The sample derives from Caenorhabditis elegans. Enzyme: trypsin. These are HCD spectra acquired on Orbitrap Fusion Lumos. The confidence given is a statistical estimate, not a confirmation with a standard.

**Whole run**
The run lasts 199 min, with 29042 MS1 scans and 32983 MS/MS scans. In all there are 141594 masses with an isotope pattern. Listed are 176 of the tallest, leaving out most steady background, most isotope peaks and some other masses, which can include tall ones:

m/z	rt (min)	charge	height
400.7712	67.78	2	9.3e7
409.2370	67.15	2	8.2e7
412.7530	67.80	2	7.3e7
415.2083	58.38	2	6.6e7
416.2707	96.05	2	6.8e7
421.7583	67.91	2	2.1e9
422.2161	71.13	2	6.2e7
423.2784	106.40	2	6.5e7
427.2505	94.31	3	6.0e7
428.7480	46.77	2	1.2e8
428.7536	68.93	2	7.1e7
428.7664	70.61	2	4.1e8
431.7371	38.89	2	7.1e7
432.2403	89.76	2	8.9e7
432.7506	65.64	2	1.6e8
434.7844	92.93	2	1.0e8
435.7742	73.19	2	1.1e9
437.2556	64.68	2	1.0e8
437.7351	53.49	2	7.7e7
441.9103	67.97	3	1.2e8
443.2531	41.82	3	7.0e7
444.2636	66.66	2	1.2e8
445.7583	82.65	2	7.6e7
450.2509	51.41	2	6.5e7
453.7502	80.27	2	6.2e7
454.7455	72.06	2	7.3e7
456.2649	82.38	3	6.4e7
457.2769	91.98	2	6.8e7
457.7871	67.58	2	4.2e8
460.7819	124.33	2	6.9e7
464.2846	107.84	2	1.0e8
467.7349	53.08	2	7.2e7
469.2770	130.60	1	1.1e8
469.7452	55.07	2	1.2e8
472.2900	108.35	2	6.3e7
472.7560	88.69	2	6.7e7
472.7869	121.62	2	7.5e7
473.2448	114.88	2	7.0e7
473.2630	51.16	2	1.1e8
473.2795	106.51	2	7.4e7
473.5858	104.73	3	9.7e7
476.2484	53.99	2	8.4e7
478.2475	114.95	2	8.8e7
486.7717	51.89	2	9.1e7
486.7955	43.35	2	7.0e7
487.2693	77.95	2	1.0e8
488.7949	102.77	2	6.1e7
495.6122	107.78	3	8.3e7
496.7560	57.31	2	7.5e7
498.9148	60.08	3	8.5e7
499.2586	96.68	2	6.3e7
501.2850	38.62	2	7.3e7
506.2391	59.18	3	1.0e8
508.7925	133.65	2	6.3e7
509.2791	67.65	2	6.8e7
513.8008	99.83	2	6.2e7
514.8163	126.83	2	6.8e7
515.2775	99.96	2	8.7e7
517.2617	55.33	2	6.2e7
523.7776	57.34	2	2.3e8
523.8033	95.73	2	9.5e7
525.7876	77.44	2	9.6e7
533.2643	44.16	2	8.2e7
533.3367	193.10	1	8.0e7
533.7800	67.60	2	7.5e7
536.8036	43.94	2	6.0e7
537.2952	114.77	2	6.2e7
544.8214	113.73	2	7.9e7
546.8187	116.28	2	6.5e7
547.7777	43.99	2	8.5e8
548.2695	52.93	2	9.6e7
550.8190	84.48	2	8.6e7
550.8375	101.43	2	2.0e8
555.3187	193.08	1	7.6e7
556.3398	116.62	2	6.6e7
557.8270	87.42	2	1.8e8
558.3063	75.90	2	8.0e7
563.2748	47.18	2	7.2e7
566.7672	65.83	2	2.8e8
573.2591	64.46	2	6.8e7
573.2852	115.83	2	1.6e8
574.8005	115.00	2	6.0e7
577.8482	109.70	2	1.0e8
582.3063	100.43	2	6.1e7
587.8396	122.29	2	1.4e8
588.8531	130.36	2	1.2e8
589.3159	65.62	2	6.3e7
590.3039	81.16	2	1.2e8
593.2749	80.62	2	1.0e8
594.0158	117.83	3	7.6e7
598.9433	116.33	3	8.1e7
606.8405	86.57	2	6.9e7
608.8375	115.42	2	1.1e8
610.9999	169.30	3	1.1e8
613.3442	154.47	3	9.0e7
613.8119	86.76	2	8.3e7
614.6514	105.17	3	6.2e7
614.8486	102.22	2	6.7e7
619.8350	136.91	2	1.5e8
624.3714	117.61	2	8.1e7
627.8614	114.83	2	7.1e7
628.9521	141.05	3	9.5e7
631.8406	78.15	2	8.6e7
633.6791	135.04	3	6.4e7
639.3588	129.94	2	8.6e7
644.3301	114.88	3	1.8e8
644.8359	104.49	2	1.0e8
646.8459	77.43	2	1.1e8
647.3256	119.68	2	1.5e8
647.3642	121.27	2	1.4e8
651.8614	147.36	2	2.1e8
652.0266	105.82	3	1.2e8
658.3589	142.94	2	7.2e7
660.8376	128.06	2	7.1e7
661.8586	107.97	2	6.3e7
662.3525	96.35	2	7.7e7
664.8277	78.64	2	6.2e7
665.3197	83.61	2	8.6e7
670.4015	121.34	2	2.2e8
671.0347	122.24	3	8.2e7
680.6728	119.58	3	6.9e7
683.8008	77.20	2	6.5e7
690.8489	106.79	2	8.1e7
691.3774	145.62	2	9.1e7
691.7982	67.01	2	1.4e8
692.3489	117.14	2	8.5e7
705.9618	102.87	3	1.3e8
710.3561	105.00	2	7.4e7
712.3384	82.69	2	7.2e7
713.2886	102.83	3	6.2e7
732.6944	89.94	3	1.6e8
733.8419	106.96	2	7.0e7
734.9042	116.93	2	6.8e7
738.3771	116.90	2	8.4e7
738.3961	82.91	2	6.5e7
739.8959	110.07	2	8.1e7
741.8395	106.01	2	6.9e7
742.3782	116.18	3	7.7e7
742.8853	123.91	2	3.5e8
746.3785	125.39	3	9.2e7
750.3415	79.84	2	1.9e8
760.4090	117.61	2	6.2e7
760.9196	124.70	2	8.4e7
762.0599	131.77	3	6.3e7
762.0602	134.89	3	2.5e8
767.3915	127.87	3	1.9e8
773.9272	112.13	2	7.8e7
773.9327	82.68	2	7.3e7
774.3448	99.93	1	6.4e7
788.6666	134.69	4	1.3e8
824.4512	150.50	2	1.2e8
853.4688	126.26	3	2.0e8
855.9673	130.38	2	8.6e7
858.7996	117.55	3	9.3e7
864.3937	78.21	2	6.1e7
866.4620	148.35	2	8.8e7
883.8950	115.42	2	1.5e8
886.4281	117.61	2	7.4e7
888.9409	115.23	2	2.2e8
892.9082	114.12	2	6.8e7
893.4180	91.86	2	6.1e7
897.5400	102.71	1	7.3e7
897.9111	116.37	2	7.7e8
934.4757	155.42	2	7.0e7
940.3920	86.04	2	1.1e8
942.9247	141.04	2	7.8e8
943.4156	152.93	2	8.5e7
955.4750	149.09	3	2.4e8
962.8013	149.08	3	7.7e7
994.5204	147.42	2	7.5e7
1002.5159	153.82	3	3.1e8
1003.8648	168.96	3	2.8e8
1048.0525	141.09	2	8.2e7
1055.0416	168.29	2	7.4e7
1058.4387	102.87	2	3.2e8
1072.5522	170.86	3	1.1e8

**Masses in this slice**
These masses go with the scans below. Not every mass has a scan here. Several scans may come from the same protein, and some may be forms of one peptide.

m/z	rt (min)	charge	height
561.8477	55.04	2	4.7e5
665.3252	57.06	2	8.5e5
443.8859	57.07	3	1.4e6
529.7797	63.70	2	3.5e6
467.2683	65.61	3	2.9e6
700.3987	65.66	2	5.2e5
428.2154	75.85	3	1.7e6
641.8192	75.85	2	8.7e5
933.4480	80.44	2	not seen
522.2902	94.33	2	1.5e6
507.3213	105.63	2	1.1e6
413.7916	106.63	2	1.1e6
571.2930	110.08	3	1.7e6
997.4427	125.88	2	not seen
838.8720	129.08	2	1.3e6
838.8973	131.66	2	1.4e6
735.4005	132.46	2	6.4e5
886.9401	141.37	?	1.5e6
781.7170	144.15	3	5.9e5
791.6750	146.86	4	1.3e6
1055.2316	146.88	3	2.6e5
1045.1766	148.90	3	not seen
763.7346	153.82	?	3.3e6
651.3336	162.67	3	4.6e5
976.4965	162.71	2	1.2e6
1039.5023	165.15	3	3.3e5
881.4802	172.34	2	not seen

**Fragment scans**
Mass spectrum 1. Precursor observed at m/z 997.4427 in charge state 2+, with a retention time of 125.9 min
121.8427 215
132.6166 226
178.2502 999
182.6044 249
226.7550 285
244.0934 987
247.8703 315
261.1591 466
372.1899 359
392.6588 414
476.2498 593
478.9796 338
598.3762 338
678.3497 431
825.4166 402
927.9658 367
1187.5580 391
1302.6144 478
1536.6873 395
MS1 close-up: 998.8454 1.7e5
Ranked matches:
#1 GADVDSFDFSQFTTSQNK, probability 90%
Protein: Serine carboxypeptidase ctsa-3.1 (ctsa-3.1, P52716)
Peak identities: y2 +NK 261.1591 | y4 +SQ 476.2498 | y6 +TT 678.3497 | y7 +F 825.4166 | y10 +FSQ 1187.5580 | y11 +D 1302.6144 | y13 +SF 1536.6873 | b3 +GAD 244.0934 | y3-17 372.1899

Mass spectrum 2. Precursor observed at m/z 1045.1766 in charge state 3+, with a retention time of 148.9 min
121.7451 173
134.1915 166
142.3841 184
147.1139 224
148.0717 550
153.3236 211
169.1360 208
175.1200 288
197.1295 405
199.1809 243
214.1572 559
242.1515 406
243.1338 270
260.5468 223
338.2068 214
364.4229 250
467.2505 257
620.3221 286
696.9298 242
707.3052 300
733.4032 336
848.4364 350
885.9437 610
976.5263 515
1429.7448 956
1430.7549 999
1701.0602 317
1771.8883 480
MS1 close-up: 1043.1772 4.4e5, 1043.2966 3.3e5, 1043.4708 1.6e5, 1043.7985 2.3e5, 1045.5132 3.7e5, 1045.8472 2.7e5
Ranked matches:
#1 QIIEQIEGGM(ox)FTPEDPDQLKDLSNMLR, probability 90%
Protein: Alpha-1,4 glucan phosphorylase (pygl-1, Q9N5U1)
Peak identities: y1 +R 175.1200 | y5 620.3221 | y6 +L 733.4032 | y7 +D 848.4364 | y8 +K 976.5263 | y12 1429.7448 | y15(2+) +PED 885.9437 | b2 +QI 242.1515 | b3-17 338.2068 | b4-17 467.2505 | a2 214.1572 | IE internal 243.1338 | y12 iso1 1430.7549

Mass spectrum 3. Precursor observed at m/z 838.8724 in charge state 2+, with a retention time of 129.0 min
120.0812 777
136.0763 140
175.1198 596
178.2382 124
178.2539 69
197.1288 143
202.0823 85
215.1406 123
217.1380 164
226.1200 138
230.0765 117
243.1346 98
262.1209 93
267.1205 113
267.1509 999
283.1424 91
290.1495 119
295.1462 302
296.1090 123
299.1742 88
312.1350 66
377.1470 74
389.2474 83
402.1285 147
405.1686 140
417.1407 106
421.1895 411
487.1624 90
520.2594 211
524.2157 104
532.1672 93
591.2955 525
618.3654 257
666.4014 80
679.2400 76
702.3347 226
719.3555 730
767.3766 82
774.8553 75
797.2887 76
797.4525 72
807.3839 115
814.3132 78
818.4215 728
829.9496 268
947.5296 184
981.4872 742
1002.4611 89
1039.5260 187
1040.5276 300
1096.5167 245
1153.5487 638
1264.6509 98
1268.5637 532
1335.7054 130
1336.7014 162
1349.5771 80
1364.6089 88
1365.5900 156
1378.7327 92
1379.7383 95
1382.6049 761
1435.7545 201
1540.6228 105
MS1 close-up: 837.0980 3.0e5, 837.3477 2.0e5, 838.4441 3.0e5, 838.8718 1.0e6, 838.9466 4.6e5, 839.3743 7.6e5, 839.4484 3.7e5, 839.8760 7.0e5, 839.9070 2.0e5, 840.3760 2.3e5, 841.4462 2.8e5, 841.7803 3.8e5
Ranked matches:
#1 FFNDGDYVQAVMDR, probability 99%
Protein: Alpha-1,4 glucan phosphorylase (pygl-1, Q9N5U1)
Peak identities: y1 +R 175.1198 | y2 +D 290.1495 | y3 +M 421.1895 | y4 +V 520.2594 | y5 +A 591.2955 | y6 +Q 719.3555 | y7 +V 818.4215 | y8 +Y 981.4872 | y9 +D 1096.5167 | y10 +G 1153.5487 | y11 +D 1268.5637 | y12 +N 1382.6049 | b2 +FF 295.1462 | b4 +ND 524.2157 | y6-17 702.3347 | y12-18 1364.6089 | y12-17 1365.5900 | b6-17 679.2400 | a2 267.1509 | ND-28 internal 202.0823 | ND internal 230.0765 | FN internal 262.1209 | VQA internal 299.1742 | FND internal 377.1470 | NDGD internal 402.1285 | imm. F 120.0812 | imm. Y 136.0763

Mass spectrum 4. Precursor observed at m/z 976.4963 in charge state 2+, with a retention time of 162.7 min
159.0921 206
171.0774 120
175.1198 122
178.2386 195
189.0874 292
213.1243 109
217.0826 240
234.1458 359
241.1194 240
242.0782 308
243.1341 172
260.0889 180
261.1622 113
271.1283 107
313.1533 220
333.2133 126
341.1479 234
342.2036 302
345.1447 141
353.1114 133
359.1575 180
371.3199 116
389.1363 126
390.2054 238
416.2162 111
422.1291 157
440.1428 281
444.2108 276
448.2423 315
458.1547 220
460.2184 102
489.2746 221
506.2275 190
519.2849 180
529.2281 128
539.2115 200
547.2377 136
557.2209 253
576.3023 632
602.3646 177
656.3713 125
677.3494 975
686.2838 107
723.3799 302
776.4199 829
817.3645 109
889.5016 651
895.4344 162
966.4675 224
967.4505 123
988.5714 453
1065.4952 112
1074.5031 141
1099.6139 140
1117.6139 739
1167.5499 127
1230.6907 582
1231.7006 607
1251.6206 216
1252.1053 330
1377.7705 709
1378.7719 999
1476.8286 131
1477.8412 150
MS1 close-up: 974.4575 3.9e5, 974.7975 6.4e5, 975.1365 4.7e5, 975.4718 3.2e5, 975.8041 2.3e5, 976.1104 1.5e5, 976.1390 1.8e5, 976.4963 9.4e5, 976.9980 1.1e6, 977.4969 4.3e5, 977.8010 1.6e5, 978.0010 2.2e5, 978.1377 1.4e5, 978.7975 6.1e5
Ranked matches:
#1 SEN(deam)GSVFLEVIVTGADVSK, probability 90%
Protein: Ig-like domain-containing protein (zig-12, Q21465)
Peak identities: y2 +SK 234.1458 | y3 +V 333.2133 | y4 +D 448.2423 | y5 +A 519.2849 | y6 +G 576.3023 | y7 +T 677.3494 | y8 +V 776.4199 | y9 +I 889.5016 | y10 +V 988.5714 | y11 +E 1117.6139 | y12 +L 1230.6907 | y13 +F 1377.7705 | y14 +V 1476.8286 | b2 +SE 217.0826 | b4 +N(deam)G 389.1363 | y11-18 1099.6139 | b5-18 458.1547 | b6-18 557.2209 | a2 189.0874 | N(deam)GS-18 internal 242.0782 | LE internal 243.1341 | N(deam)GS internal 260.0889 | FL internal 261.1622 | LEV internal 342.2036 | TGAD internal 345.1447 | N(deam)GSV internal 359.1575 | FLE internal 390.2054 | VFLE internal 489.2746 | y12 iso1 1231.7006 | y13 iso1 1378.7719 | y14 iso1 1477.8412

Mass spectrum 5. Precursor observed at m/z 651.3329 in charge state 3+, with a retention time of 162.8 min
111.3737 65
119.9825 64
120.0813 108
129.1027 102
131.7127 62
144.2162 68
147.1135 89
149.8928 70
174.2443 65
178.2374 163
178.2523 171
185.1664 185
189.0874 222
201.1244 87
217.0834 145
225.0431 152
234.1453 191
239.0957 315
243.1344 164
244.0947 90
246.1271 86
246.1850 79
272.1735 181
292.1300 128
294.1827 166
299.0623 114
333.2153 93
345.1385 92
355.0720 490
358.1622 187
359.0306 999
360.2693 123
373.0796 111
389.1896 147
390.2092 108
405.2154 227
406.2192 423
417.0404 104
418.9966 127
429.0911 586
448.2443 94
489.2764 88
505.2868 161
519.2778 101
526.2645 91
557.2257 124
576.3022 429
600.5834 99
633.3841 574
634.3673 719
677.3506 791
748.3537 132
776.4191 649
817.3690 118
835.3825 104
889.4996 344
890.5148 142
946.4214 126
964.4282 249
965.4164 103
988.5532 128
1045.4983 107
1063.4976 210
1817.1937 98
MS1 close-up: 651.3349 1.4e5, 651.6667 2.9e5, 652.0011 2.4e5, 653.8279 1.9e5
Same neutral mass as scan 4, in a different charge state and at about the same time. Shared peaks include scan 4's y2, y3, y4, y5, y6, y7, y8 and y9.
Ranked matches:
#1 SEN(deam)GSVFLEVIVTGADVSK, probability 90%
Protein: Ig-like domain-containing protein (zig-12, Q21465)
Peak identities: y1 +K 147.1135 | y2 +S 234.1453 | y3 +V 333.2153 | y4 +D 448.2443 | y5 +A 519.2778 | y6 +G 576.3022 | y7 +T 677.3506 | y8 +V 776.4191 | y9 +I 889.4996 | b2 +SE 217.0834 | b8 835.3825 | b9 +E 964.4282 | b10 +V 1063.4976 | y1-18 129.1027 | b6-18 557.2257 | b8-18 817.3690 | b9-18 946.4214 | b10-18 1045.4983 | a2 189.0874 | GAD internal 244.0947 | VFLE internal 489.2764 | imm. F 120.0813

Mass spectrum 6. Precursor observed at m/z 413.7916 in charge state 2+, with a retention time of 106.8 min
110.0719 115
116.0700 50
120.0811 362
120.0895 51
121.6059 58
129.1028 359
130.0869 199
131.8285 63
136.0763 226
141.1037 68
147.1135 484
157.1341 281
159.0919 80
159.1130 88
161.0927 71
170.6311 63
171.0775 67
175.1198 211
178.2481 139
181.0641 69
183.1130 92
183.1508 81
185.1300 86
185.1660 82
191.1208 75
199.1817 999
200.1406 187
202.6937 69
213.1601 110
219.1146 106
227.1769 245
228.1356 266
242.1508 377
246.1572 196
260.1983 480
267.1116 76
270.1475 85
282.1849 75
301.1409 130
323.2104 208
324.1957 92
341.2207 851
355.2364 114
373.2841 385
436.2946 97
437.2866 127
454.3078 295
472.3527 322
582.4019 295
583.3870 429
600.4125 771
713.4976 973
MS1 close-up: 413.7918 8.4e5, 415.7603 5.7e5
Ranked matches:
#1 ILQVLLK, probability 98%
Protein: Guanyl-specific ribonuclease pgl-3 (pgl-3, G5EBV6)
Peak identities: y1 +K 147.1135 | y2 +L 260.1983 | y3 +L 373.2841 | y4 +V 472.3527 | y5 +Q 600.4125 | y6 +L 713.4976 | b2 +IL 227.1769 | b3 +Q 355.2364 | b4 +V 454.3078 | y1-18 129.1028 | y1-17 130.0869 | y5-17 583.3870 | b4-18 436.2946 | a2 199.1817 | VL-28 internal 185.1660 | QV-28 internal 200.1406 | VL internal 213.1601 | QV internal 228.1356 | LQ internal 242.1508 | LQV internal 341.2207

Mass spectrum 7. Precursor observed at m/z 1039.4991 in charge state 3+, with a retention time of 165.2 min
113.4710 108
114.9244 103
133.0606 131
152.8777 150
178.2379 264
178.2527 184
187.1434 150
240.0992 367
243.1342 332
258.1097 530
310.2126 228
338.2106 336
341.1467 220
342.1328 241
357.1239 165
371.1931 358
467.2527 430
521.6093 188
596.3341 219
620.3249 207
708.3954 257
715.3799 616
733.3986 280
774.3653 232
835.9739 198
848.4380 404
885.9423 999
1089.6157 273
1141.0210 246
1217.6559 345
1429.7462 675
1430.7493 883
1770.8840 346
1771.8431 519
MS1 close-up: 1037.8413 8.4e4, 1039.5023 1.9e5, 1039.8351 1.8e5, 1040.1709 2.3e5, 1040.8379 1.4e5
Against scan 2, this peptide measures about 17.03 Da lighter. Shared peaks include scan 2's y5, y6, y7, y12 and y15(2+).
Ranked matches:
#1 (pyro)-QIIEQIEGGM(ox)FTPEDPDQLKDLSNMLR, probability 90%
Protein: Alpha-1,4 glucan phosphorylase (pygl-1, Q9N5U1)
Peak identities: y5 620.3249 | y6 +L 733.3986 | y7 +D 848.4380 | y9 +LK 1089.6157 | y10 +Q 1217.6559 | y12 +PD 1429.7462 | y12(2+) 715.3799 | y15 +PED 1770.8840 | y15(2+) 885.9423 | b3 +(pyro)-QII 338.2106 | b4 +E 467.2527 | b6 +QI 708.3954 | a3 310.2126 | EQ-18 internal 240.0992 | IE internal 243.1342 | EQ internal 258.1097 | PDQ internal 341.1467 | PED internal 342.1328 | IEQ internal 371.1931 | y12 iso1 1430.7493

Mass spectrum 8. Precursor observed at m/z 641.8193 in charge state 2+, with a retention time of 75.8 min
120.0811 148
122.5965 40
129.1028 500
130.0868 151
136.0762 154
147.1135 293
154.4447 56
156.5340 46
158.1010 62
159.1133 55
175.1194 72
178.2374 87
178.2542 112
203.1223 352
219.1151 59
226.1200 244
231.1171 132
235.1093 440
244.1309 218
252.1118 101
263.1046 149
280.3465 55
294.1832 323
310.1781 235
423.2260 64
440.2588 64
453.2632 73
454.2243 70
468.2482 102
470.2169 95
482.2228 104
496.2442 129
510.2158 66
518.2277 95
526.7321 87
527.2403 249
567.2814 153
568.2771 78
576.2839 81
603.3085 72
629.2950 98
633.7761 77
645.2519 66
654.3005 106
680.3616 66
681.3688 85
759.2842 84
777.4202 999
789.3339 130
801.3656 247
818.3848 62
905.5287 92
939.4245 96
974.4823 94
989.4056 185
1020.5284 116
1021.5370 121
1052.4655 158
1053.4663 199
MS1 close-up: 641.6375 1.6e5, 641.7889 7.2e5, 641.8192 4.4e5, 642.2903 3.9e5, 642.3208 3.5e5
Ranked matches:
#1 DFDKPLAGEYK, probability 99%
Protein: Ig-like domain-containing protein (zig-12, Q21465)
Peak identities: y1 +K 147.1135 | y2 +Y 310.1781 | y4 +GE 496.2442 | y5 +A 567.2814 | y6 +L 680.3616 | y7 +P 777.4202 | y8(2+) +K 453.2632 | b2 +DF 263.1046 | y1-18 129.1028 | y1-17 130.0868 | a2 235.1093 | PLAGE internal 468.2482 | imm. F 120.0811 | imm. Y 136.0762
Another precursor seems to contribute: MVNHFC(cam)AEFK (2+, m/z 641.79): b2 231.1171 | y2 294.1832 | y3 423.2260 | b4 482.2228 | b5 629.2950 | y5 654.3005 | y6 801.3656 | b8 989.4056 | y8 1052.4655

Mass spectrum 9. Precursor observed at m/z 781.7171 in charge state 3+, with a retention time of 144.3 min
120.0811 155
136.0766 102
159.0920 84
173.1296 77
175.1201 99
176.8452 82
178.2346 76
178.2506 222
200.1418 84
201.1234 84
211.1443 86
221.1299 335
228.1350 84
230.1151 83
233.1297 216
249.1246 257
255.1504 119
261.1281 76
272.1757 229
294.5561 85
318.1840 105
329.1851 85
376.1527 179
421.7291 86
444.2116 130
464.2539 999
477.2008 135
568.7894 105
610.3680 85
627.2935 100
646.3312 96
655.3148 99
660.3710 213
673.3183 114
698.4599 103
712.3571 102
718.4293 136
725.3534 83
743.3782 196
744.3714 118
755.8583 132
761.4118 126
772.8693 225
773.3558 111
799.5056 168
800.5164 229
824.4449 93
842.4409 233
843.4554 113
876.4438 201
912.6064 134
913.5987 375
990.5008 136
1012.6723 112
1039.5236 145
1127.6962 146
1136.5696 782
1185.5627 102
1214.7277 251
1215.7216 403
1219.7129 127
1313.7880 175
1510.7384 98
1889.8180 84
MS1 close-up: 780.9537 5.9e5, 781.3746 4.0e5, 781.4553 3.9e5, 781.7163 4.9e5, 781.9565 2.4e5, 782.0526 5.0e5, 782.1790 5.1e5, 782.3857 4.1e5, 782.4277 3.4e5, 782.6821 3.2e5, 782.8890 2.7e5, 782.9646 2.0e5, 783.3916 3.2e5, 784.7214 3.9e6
Ranked matches:
#1 WIDTQVVFAM(ox)PYDTPVPGYK, probability 90%
Protein: Alpha-1,4 glucan phosphorylase (pygl-1, Q9N5U1)
Peak identities: y4 464.2539 | y6 +PV 660.3710 | y7 +T 761.4118 | y8 +D 876.4438 | y9 +Y 1039.5236 | y10 +P 1136.5696 | y10(2+) 568.7894 | b6 743.3782 | b7 +V 842.4409 | b5-17 627.2935 | b6-18 725.3534 | b7-18 824.4449 | a2 272.1757 | VFA internal 318.1840 | TQV internal 329.1851 | PYD internal 376.1527 | DTQV internal 444.2116 | PYDT internal 477.2008 | imm. F 120.0811 | imm. Y 136.0766 | imm. W 159.0920

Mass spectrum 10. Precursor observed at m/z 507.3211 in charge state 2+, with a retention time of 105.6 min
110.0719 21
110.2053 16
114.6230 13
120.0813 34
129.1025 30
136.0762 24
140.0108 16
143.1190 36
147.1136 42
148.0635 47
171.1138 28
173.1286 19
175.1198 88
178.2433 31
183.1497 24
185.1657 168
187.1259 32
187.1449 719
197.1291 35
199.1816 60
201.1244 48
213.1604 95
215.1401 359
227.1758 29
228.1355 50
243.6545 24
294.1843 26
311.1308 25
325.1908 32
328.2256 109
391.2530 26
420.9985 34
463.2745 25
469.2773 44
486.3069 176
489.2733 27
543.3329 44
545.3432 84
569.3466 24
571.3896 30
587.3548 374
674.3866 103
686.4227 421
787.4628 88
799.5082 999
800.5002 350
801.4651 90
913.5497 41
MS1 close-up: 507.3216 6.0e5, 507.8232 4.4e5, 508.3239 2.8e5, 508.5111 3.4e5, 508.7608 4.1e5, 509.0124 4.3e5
Ranked matches:
#1 TILVTPLTR, probability 99%
Protein: Intron-binding protein aquarius (emb-4, Q9U1Q7)
Peak identities: y1 +R 175.1198 | y4 +PLT 486.3069 | y4(2+) 243.6545 | y5 +T 587.3548 | y5(2+) 294.1843 | y6 +V 686.4227 | y7 +L 799.5082 | b2 +TI 215.1401 | b3 +L 328.2256 | y4-17 469.2773 | y5-18 569.3466 | y7-18(2+) 391.2530 | b2-18 197.1291 | a2 187.1449 | VT-28 internal 173.1286 | LV-28 internal 185.1657 | IL-28 internal 199.1816 | VT internal 201.1244 | LV internal 213.1604 | IL internal 227.1758

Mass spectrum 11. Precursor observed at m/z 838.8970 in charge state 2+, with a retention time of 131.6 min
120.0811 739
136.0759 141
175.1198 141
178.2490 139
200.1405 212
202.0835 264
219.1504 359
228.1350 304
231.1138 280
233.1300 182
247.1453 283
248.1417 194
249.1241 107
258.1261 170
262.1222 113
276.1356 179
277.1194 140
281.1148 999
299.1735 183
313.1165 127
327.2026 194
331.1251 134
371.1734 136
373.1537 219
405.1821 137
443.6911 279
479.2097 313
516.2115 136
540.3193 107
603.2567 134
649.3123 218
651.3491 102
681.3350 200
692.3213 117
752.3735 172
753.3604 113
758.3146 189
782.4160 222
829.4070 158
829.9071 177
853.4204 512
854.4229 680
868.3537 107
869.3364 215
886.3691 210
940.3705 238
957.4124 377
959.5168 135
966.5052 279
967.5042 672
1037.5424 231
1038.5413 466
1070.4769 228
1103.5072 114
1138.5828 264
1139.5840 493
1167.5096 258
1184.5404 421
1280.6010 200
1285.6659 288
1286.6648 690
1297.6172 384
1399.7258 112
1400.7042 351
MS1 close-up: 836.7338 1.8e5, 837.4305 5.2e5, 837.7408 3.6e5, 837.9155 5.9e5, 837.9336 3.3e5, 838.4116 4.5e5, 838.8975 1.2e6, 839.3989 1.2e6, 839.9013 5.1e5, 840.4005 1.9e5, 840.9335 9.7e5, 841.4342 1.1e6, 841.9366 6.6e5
Ranked matches:
#1 NSEGQNQQALNLVFD, probability 99%
Protein: Ig-like domain-containing protein (zig-12, Q21465)
Peak identities: y2 +FD 281.1148 | b2 +NS 202.0835 | b3 +E 331.1251 | b5 +GQ 516.2115 | b7 +NQ 758.3146 | b8 +Q 886.3691 | b9 +A 957.4124 | b10 +L 1070.4769 | b11 +N 1184.5404 | b12 +L 1297.6172 | b3-18 313.1165 | b8-18 868.3537 | b8-17 869.3364 | b9-17 940.3705 | b11-17 1167.5096 | b12-17 1280.6010 | parent-18(2+) 829.9071 | ALN internal 299.1735 | NLV internal 327.2026 | imm. F 120.0811
Another precursor seems to contribute: QFNFTAITAGSSAFGR (2+, m/z 837.91): y1 175.1198 | b2 276.1356 | y7 681.3350 | y8 752.3735 | y9 853.4204 | y10 966.5052 | y11 1037.5424 | y13 1285.6659

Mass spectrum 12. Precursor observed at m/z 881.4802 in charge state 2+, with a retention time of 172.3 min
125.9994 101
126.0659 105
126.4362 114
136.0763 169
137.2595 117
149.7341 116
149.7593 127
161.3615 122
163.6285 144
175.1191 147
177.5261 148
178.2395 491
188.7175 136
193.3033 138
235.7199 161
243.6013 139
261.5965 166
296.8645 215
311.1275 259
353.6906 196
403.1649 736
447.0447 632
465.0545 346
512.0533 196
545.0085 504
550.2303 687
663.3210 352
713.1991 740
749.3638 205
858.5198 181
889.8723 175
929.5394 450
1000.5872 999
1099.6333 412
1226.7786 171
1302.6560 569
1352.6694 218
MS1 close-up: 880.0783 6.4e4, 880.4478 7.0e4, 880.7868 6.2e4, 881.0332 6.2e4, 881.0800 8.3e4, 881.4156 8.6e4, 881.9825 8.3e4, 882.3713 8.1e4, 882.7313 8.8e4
Ranked matches:
#1 (pyro)-QQYFLVAATLQDIIR, probability 99%
Protein: Alpha-1,4 glucan phosphorylase (pygl-1, Q9N5U1)
Peak identities: y1 +R 175.1191 | y7 858.5198 | y8 +A 929.5394 | y9 +A 1000.5872 | y10 +V 1099.6333 | b3 +(pyro)-QQY 403.1649 | b4 +F 550.2303 | b5 +L 663.3210 | imm. Y 136.0763

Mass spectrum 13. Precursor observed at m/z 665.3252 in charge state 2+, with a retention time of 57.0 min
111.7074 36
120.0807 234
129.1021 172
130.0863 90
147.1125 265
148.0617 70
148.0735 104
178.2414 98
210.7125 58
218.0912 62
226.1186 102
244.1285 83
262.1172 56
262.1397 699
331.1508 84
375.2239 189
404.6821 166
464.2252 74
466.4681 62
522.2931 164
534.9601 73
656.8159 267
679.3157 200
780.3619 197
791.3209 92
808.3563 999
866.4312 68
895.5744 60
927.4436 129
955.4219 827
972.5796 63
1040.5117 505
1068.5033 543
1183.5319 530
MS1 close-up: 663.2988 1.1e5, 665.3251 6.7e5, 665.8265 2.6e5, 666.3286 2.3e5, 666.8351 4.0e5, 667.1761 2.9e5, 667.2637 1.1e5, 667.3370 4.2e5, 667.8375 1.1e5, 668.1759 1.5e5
Ranked matches:
#1 RGYSSQEFIDK, probability 99%
Protein: Alpha-1,4 glucan phosphorylase (pygl-1, Q9N5U1)
Peak identities: y1 +K 147.1125 | y2 +D 262.1397 | y3 +I 375.2239 | y4 +F 522.2931 | y7 +SQE 866.4312 | b4 464.2252 | b6 +SQ 679.3157 | b7 +E 808.3563 | b7(2+) 404.6821 | b8 +F 955.4219 | b9 +I 1068.5033 | b10 +D 1183.5319 | y1-18 129.1021 | y1-17 130.0863 | y2-18 244.1285 | a7 780.3619 | a9 1040.5117 | parent-17(2+) 656.8159 | imm. F 120.0807

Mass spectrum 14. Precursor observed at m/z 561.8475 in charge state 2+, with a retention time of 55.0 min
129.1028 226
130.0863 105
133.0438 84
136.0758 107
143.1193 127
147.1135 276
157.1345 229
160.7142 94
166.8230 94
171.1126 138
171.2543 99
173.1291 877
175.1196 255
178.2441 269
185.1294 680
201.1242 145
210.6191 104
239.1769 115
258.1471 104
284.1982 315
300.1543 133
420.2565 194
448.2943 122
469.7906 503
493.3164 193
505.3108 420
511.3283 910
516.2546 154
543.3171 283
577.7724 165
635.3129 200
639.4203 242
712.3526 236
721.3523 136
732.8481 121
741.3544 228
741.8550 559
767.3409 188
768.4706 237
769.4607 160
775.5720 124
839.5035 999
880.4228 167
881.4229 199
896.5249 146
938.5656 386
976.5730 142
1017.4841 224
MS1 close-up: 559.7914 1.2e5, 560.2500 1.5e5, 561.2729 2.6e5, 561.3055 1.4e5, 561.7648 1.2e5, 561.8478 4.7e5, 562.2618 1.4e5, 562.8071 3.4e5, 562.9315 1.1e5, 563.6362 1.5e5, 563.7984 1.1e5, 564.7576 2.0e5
Ranked matches:
#1 LAVAEKPPAVK, probability 99%
Protein: Histone H1.5 (hil-5, O01833)
Peak identities: y1 +K 147.1135 | y5 511.3283 | y6 +K 639.4203 | y7 +E 768.4706 | y8 +A 839.5035 | y8(2+) 420.2565 | y9 +V 938.5656 | y9(2+) 469.7906 | y10(2+) +A 505.3108 | b2 +LA 185.1294 | b3 +V 284.1982 | b10 976.5730 | y1-18 129.1028 | y1-17 130.0863 | a2 157.1345 | AV-28 internal 143.1193 | AV internal 171.1126 | EK internal 258.1471 | VAE internal 300.1543

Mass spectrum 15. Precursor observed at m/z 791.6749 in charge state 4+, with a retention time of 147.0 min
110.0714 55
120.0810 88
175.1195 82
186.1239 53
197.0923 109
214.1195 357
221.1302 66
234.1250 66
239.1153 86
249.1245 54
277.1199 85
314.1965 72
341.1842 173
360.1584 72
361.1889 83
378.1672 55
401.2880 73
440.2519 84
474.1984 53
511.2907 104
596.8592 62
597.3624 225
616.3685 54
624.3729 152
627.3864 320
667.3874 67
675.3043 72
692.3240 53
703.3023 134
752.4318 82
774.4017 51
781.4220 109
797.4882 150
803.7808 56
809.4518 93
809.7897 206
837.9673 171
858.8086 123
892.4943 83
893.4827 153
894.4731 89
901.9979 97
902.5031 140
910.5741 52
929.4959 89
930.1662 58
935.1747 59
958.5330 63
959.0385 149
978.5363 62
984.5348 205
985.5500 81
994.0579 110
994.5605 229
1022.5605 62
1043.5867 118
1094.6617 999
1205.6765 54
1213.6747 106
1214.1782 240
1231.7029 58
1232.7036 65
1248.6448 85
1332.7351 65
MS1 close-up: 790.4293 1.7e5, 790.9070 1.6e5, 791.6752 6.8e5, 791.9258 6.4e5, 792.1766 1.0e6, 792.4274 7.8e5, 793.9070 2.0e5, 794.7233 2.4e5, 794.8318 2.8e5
Ranked matches:
#1 VNFETFPDKVAIQLNDTHPSIGIPELIR, probability 99%
Protein: Alpha-1,4 glucan phosphorylase (pygl-1, Q9N5U1)
Peak identities: y1 +R 175.1195 | y3 +LI 401.2880 | y5 +PE 627.3864 | y5(2+) 314.1965 | y7 +GI 797.4882 | y8 +I 910.5741 | y10 +PS 1094.6617 | y11 +H 1231.7029 | y11(2+) 616.3685 | y14(2+) +NDT 781.4220 | y15(2+) +L 837.9673 | y16(2+) +Q 901.9979 | y17(2+) +I 958.5330 | y18(2+) +A 994.0579 | y19(2+) +V 1043.5867 | y22(2+) +PDK 1213.6747 | y22(3+) 809.4518 | y25(3+) +ETF 935.1747 | b2 +VN 214.1195 | b3 +F 361.1889 | b11 1248.6448 | y16-17(2+) 893.4827 | y18-17(2+) 985.5500 | b2-17 197.0923 | a2 186.1239 | TF-28 internal 221.1302 | TH internal 239.1153 | TF internal 249.1245 | FE internal 277.1199 | PDK internal 341.1842 | FPD internal 360.1584 | FET internal 378.1672 | PDKV internal 440.2519 | PDKVA internal 511.2907 | PDKVAI internal 624.3729 | imm. H 110.0714 | imm. F 120.0810 | y22(3+) iso1 809.7897 | y16(2+) iso1 902.5031 | y18(2+) iso1 994.5605 | y22(2+) iso1 1214.1782 | y11 iso1 1232.7036

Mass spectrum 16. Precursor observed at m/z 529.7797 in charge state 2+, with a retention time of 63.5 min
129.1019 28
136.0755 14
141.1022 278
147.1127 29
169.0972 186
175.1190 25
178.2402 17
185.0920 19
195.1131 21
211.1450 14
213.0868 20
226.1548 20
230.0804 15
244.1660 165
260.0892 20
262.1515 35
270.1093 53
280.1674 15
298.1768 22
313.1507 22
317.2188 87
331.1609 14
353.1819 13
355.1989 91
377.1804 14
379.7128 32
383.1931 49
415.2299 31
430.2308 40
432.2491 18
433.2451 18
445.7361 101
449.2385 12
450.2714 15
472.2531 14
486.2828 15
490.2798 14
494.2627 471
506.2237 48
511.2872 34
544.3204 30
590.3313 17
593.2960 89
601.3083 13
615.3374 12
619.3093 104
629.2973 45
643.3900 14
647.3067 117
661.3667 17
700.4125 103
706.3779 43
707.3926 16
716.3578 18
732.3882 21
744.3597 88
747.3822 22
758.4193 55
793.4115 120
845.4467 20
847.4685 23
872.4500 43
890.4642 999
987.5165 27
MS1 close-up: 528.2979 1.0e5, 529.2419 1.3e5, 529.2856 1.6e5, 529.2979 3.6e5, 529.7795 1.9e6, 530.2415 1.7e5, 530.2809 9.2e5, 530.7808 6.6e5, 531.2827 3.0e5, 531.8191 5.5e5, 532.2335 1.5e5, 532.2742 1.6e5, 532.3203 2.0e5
Ranked matches:
#1 APPSIYGEPK, probability 99%
Protein: Ig-like domain-containing protein (zig-12, Q21465)
Peak identities: y1 +K 147.1127 | y2 +P 244.1660 | y4 +GE 430.2308 | y5 +Y 593.2960 | y6 +I 706.3779 | y7 +S 793.4115 | y8 +P 890.4642 | y8(2+) 445.7361 | y9 +P 987.5165 | y9(2+) 494.2627 | b2 +AP 169.0972 | b4 +PS 353.1819 | y1-18 129.1019 | y2-18 226.1548 | y3-18 355.1989 | y8-18 872.4500 | a2 141.1022 | PS internal 185.0920 | PP internal 195.1131 | PSI-18 internal 280.1674 | PSI internal 298.1768 | PSIYGE internal 647.3067 | imm. Y 136.0755

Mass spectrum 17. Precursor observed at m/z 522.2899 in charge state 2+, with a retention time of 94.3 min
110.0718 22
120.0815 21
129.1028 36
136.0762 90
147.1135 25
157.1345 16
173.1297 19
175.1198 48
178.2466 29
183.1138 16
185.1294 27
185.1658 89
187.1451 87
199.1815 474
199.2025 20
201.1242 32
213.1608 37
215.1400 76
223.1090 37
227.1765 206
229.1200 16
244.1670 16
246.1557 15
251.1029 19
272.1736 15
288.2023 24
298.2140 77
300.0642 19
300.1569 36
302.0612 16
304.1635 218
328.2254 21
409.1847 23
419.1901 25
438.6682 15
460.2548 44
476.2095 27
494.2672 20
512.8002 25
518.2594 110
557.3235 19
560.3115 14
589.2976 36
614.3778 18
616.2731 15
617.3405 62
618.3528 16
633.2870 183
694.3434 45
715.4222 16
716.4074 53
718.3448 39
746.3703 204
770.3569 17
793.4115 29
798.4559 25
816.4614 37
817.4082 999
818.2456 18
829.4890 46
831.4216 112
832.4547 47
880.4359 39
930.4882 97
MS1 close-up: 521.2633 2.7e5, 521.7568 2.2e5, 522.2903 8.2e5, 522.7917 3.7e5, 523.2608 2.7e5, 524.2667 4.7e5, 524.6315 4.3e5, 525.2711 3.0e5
Ranked matches:
#1 IIALDVDER, probability 99%
Protein: Intron-binding protein aquarius (emb-4, Q9U1Q7)
Peak identities: y1 +R 175.1198 | y2 +E 304.1635 | y3 +D 419.1901 | y4 +V 518.2594 | y5 +D 633.2870 | y6 +L 746.3703 | y7 +A 817.4082 | y8 +I 930.4882 | b2 +II 227.1765 | b3 +A 298.2140 | a2 199.1815 | IA-28 internal 157.1345 | IA internal 185.1294 | LD-28 internal 201.1242 | LD internal 229.1200 | ALD internal 300.1569

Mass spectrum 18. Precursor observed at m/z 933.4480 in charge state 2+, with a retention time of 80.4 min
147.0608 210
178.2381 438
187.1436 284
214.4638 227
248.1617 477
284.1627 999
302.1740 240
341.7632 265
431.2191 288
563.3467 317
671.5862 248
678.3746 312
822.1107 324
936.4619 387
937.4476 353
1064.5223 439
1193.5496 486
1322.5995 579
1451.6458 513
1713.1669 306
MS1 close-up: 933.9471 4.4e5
Ranked matches:
#1 ISTLEEEQEEDTTITK, probability 99%
Protein: Guanyl-specific ribonuclease pgl-3 (pgl-3, G5EBV6)
Peak identities: y2 +TK 248.1617 | y5 +TTI 563.3467 | y6 +D 678.3746 | y8 +EE 936.4619 | y9 +Q 1064.5223 | y10 +E 1193.5496 | y11 +E 1322.5995 | y12 +E 1451.6458 | b3 +IST 302.1740 | b3-18 284.1627 | STLE internal 431.2191

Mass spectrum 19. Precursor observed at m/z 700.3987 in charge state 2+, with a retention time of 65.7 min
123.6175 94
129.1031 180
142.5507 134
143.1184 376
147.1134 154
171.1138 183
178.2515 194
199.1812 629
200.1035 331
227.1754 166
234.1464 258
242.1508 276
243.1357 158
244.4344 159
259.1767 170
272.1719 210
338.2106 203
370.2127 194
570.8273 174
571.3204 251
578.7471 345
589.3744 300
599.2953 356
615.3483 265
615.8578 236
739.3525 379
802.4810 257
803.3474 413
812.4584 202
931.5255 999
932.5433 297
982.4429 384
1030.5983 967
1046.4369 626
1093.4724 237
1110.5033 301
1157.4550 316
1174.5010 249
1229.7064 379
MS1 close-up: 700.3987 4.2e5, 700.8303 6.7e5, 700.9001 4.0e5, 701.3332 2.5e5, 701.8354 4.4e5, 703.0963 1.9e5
Ranked matches:
#1 GIAQVENVSNIKK, probability 99%
Protein: Alpha-1,4 glucan phosphorylase (pygl-1, Q9N5U1)
Peak identities: y1 +K 147.1134 | y5 589.3744 | y7 +NV 802.4810 | y8 +E 931.5255 | y9 +V 1030.5983 | y11 +AQ 1229.7064 | y11(2+) 615.3483 | b2 +GI 171.1138 | b3 +A 242.1508 | b4 +Q 370.2127 | y1-18 129.1031 | y10-18(2+) 570.8273 | y10-17(2+) 571.3204 | a2 143.1184

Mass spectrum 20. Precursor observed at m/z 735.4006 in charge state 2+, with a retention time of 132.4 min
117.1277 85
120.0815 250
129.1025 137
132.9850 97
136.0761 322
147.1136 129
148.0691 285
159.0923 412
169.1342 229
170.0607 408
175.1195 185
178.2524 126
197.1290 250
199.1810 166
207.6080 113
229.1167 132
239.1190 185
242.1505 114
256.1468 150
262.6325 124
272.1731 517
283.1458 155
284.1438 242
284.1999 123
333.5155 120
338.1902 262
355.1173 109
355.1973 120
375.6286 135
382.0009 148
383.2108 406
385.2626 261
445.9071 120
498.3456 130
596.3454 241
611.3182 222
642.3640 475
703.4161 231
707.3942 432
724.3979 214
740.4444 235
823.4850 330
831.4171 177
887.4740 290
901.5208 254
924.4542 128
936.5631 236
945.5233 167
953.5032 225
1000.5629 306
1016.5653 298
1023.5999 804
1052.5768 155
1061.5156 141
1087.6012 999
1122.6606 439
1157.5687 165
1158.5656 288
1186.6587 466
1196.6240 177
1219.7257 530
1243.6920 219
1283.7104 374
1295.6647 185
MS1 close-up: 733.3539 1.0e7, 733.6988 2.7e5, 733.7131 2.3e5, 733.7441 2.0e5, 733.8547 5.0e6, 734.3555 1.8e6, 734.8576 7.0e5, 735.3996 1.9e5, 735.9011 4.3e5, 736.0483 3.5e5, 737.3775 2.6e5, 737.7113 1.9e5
Ranked matches:
#1 WPVSLM(ox)QNLLPR, probability 99%
Protein: Alpha-1,4 glucan phosphorylase (pygl-1, Q9N5U1)
Peak identities: y1 +R 175.1195 | y2 +P 272.1731 | y3 +L 385.2626 | y4 +L 498.3456 | y6 +QN 740.4444 | y7 +M(ox) 887.4740 | y8 +L 1000.5629 | y9 +S 1087.6012 | y10 +V 1186.6587 | y11 +P 1283.7104 | y11(2+) 642.3640 | b2 +WP 284.1438 | b3 +V 383.2108 | b11 1295.6647 | y7-64 823.4850 | y8-64 936.5631 | y9-64 1023.5999 | y10-64 1122.6606 | y11-64 1219.7257 | a2 256.1468 | imm. W 159.0923

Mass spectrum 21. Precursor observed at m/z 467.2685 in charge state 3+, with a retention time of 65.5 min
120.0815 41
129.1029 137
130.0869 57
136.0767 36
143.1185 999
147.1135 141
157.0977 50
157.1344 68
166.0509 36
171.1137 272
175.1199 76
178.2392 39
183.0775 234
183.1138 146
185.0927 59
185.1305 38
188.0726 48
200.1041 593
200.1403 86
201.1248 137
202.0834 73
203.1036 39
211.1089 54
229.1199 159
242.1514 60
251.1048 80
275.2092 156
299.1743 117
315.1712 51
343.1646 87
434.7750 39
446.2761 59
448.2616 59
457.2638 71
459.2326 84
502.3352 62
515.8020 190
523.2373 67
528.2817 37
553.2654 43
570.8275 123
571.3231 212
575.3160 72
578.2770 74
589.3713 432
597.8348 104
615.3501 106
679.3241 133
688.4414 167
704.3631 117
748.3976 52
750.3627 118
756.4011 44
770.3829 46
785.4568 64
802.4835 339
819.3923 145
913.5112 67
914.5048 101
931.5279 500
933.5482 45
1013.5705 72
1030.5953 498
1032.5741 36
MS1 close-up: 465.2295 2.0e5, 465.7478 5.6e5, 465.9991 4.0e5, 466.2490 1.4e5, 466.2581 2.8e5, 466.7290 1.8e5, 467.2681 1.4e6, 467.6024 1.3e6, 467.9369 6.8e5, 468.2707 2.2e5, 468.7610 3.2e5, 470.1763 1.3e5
The same neutral mass as scan 19, at another charge and at about the same time. Recurring here: that scan's b2, b3, y1, y5, y7, y8, y9 and y11(2+).
Ranked matches:
#1 GIAQVENVSNIKK, probability 99%
Protein: Alpha-1,4 glucan phosphorylase (pygl-1, Q9N5U1)
Peak identities: y1 +K 147.1135 | y2 +K 275.2092 | y4 +NI 502.3352 | y5 +S 589.3713 | y6 +V 688.4414 | y7 +N 802.4835 | y8 +E 931.5279 | y9 +V 1030.5953 | y9(2+) 515.8020 | y11(2+) +AQ 615.3501 | y12(3+) +I 448.2616 | b2 +GI 171.1137 | b3 +A 242.1514 | y1-18 129.1029 | y1-17 130.0869 | y7-17 785.4568 | y8-18 913.5112 | y8-17 914.5048 | y8-18(2+) 457.2638 | y9-17 1013.5705 | y10-18(2+) 570.8275 | y10-17(2+) 571.3231 | a2 143.1185 | IA-28 internal 157.1344 | IA internal 185.1305 | AQ internal 200.1041 | VE-28 internal 201.1248 | SN internal 202.0834 | VE-18 internal 211.1089 | VE internal 229.1199 | AQV internal 299.1743 | VEN internal 343.1646

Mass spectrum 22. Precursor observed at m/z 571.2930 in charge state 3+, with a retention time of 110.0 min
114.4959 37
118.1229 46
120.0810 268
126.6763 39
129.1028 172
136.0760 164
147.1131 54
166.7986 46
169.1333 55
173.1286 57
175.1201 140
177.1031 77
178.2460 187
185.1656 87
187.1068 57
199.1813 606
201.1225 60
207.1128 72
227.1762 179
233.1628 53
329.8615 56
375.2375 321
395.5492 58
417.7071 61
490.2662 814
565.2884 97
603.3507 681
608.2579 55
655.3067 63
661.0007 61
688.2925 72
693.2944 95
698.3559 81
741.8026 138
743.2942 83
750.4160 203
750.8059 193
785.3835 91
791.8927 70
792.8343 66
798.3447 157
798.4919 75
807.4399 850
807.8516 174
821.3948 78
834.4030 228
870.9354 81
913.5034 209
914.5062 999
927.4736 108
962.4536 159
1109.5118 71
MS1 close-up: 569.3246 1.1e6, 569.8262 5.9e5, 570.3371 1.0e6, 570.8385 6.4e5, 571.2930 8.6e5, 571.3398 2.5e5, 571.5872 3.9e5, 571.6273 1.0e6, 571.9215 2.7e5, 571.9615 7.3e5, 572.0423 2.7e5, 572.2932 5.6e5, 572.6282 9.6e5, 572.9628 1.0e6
Ranked matches:
#1 LKEYANDAGFLDSIR, probability 98%
Protein: Alpha-1,4 glucan phosphorylase (pygl-1, Q9N5U1)
Peak identities: y1 +R 175.1201 | y3 +SI 375.2375 | y4 +D 490.2662 | y5 +L 603.3507 | y6 +F 750.4160 | y7 +G 807.4399 | b7 834.4030 | b7(2+) 417.7071 | b9 +AG 962.4536 | parent-18(3+) 565.2884 | SI-28 internal 173.1286 | SI internal 201.1225 | imm. F 120.0810 | imm. Y 136.0760

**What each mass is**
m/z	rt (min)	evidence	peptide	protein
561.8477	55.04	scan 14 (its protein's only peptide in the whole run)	LAVAEKPPAVK	hil-5 (rests on one peptide)
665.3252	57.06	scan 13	RGYSSQEFIDK	pygl-1
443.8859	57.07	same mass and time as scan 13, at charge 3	RGYSSQEFIDK	pygl-1
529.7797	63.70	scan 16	APPSIYGEPK	zig-12
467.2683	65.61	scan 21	GIAQVENVSNIKK	pygl-1
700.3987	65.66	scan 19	GIAQVENVSNIKK	pygl-1
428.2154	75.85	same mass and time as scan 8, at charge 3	DFDKPLAGEYK	zig-12
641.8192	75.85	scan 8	DFDKPLAGEYK	zig-12
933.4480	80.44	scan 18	ISTLEEEQEEDTTITK	pgl-3
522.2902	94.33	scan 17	IIALDVDER	emb-4
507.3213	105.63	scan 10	TILVTPLTR	emb-4
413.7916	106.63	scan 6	ILQVLLK	pgl-3
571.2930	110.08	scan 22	LKEYANDAGFLDSIR	pygl-1
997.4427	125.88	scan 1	GADVDSFDFSQFTTSQNK	ctsa-3.1
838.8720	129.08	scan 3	FFNDGDYVQAVMDR	pygl-1
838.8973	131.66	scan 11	NSEGQNQQALNLVFD	zig-12
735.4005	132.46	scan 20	WPVSLM(ox)QNLLPR	pygl-1
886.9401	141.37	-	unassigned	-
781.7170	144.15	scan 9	WIDTQVVFAM(ox)PYDTPVPGYK	pygl-1
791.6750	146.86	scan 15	VNFETFPDKVAIQLNDTHPSIGIPELIR	pygl-1
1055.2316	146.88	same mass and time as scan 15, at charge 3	VNFETFPDKVAIQLNDTHPSIGIPELIR	pygl-1
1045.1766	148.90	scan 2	QIIEQIEGGM(ox)FTPEDPDQLKDLSNMLR	pygl-1
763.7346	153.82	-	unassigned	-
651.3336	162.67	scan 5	SEN(deam)GSVFLEVIVTGADVSK	zig-12
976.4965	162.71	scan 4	SEN(deam)GSVFLEVIVTGADVSK	zig-12
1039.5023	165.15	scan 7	(pyro)-QIIEQIEGGM(ox)FTPEDPDQLKDLSNMLR	pygl-1
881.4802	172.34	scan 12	(pyro)-QQYFLVAATLQDIIR	pygl-1

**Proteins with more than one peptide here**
- Scans 2, 3, 7, 9, 12, 13, 15, 19, 20, 21 and 22: 9 peptides of Alpha-1,4 glucan phosphorylase (pygl-1, Q9N5U1). These scans cover residues 52-64, 250-269, 291-304, 330-344, 359-386, 422-433, 559-573, 762-772 and 778-804 of its 882 residues.
- Scans 4, 5, 8, 11 and 16: 4 peptides of Ig-like domain-containing protein (zig-12, Q21465). These scans cover residues 2-11, 14-32, 68-78 and 183-197 of its 197 residues.
- Scans 6 and 18: 2 peptides of Guanyl-specific ribonuclease pgl-3 (pgl-3, G5EBV6). These scans cover residues 135-141 and 556-571 of its 693 residues.
- Scans 10 and 17: 2 peptides of Intron-binding protein aquarius (emb-4, Q9U1Q7). These scans cover residues 781-789 and 870-878 of its 1467 residues.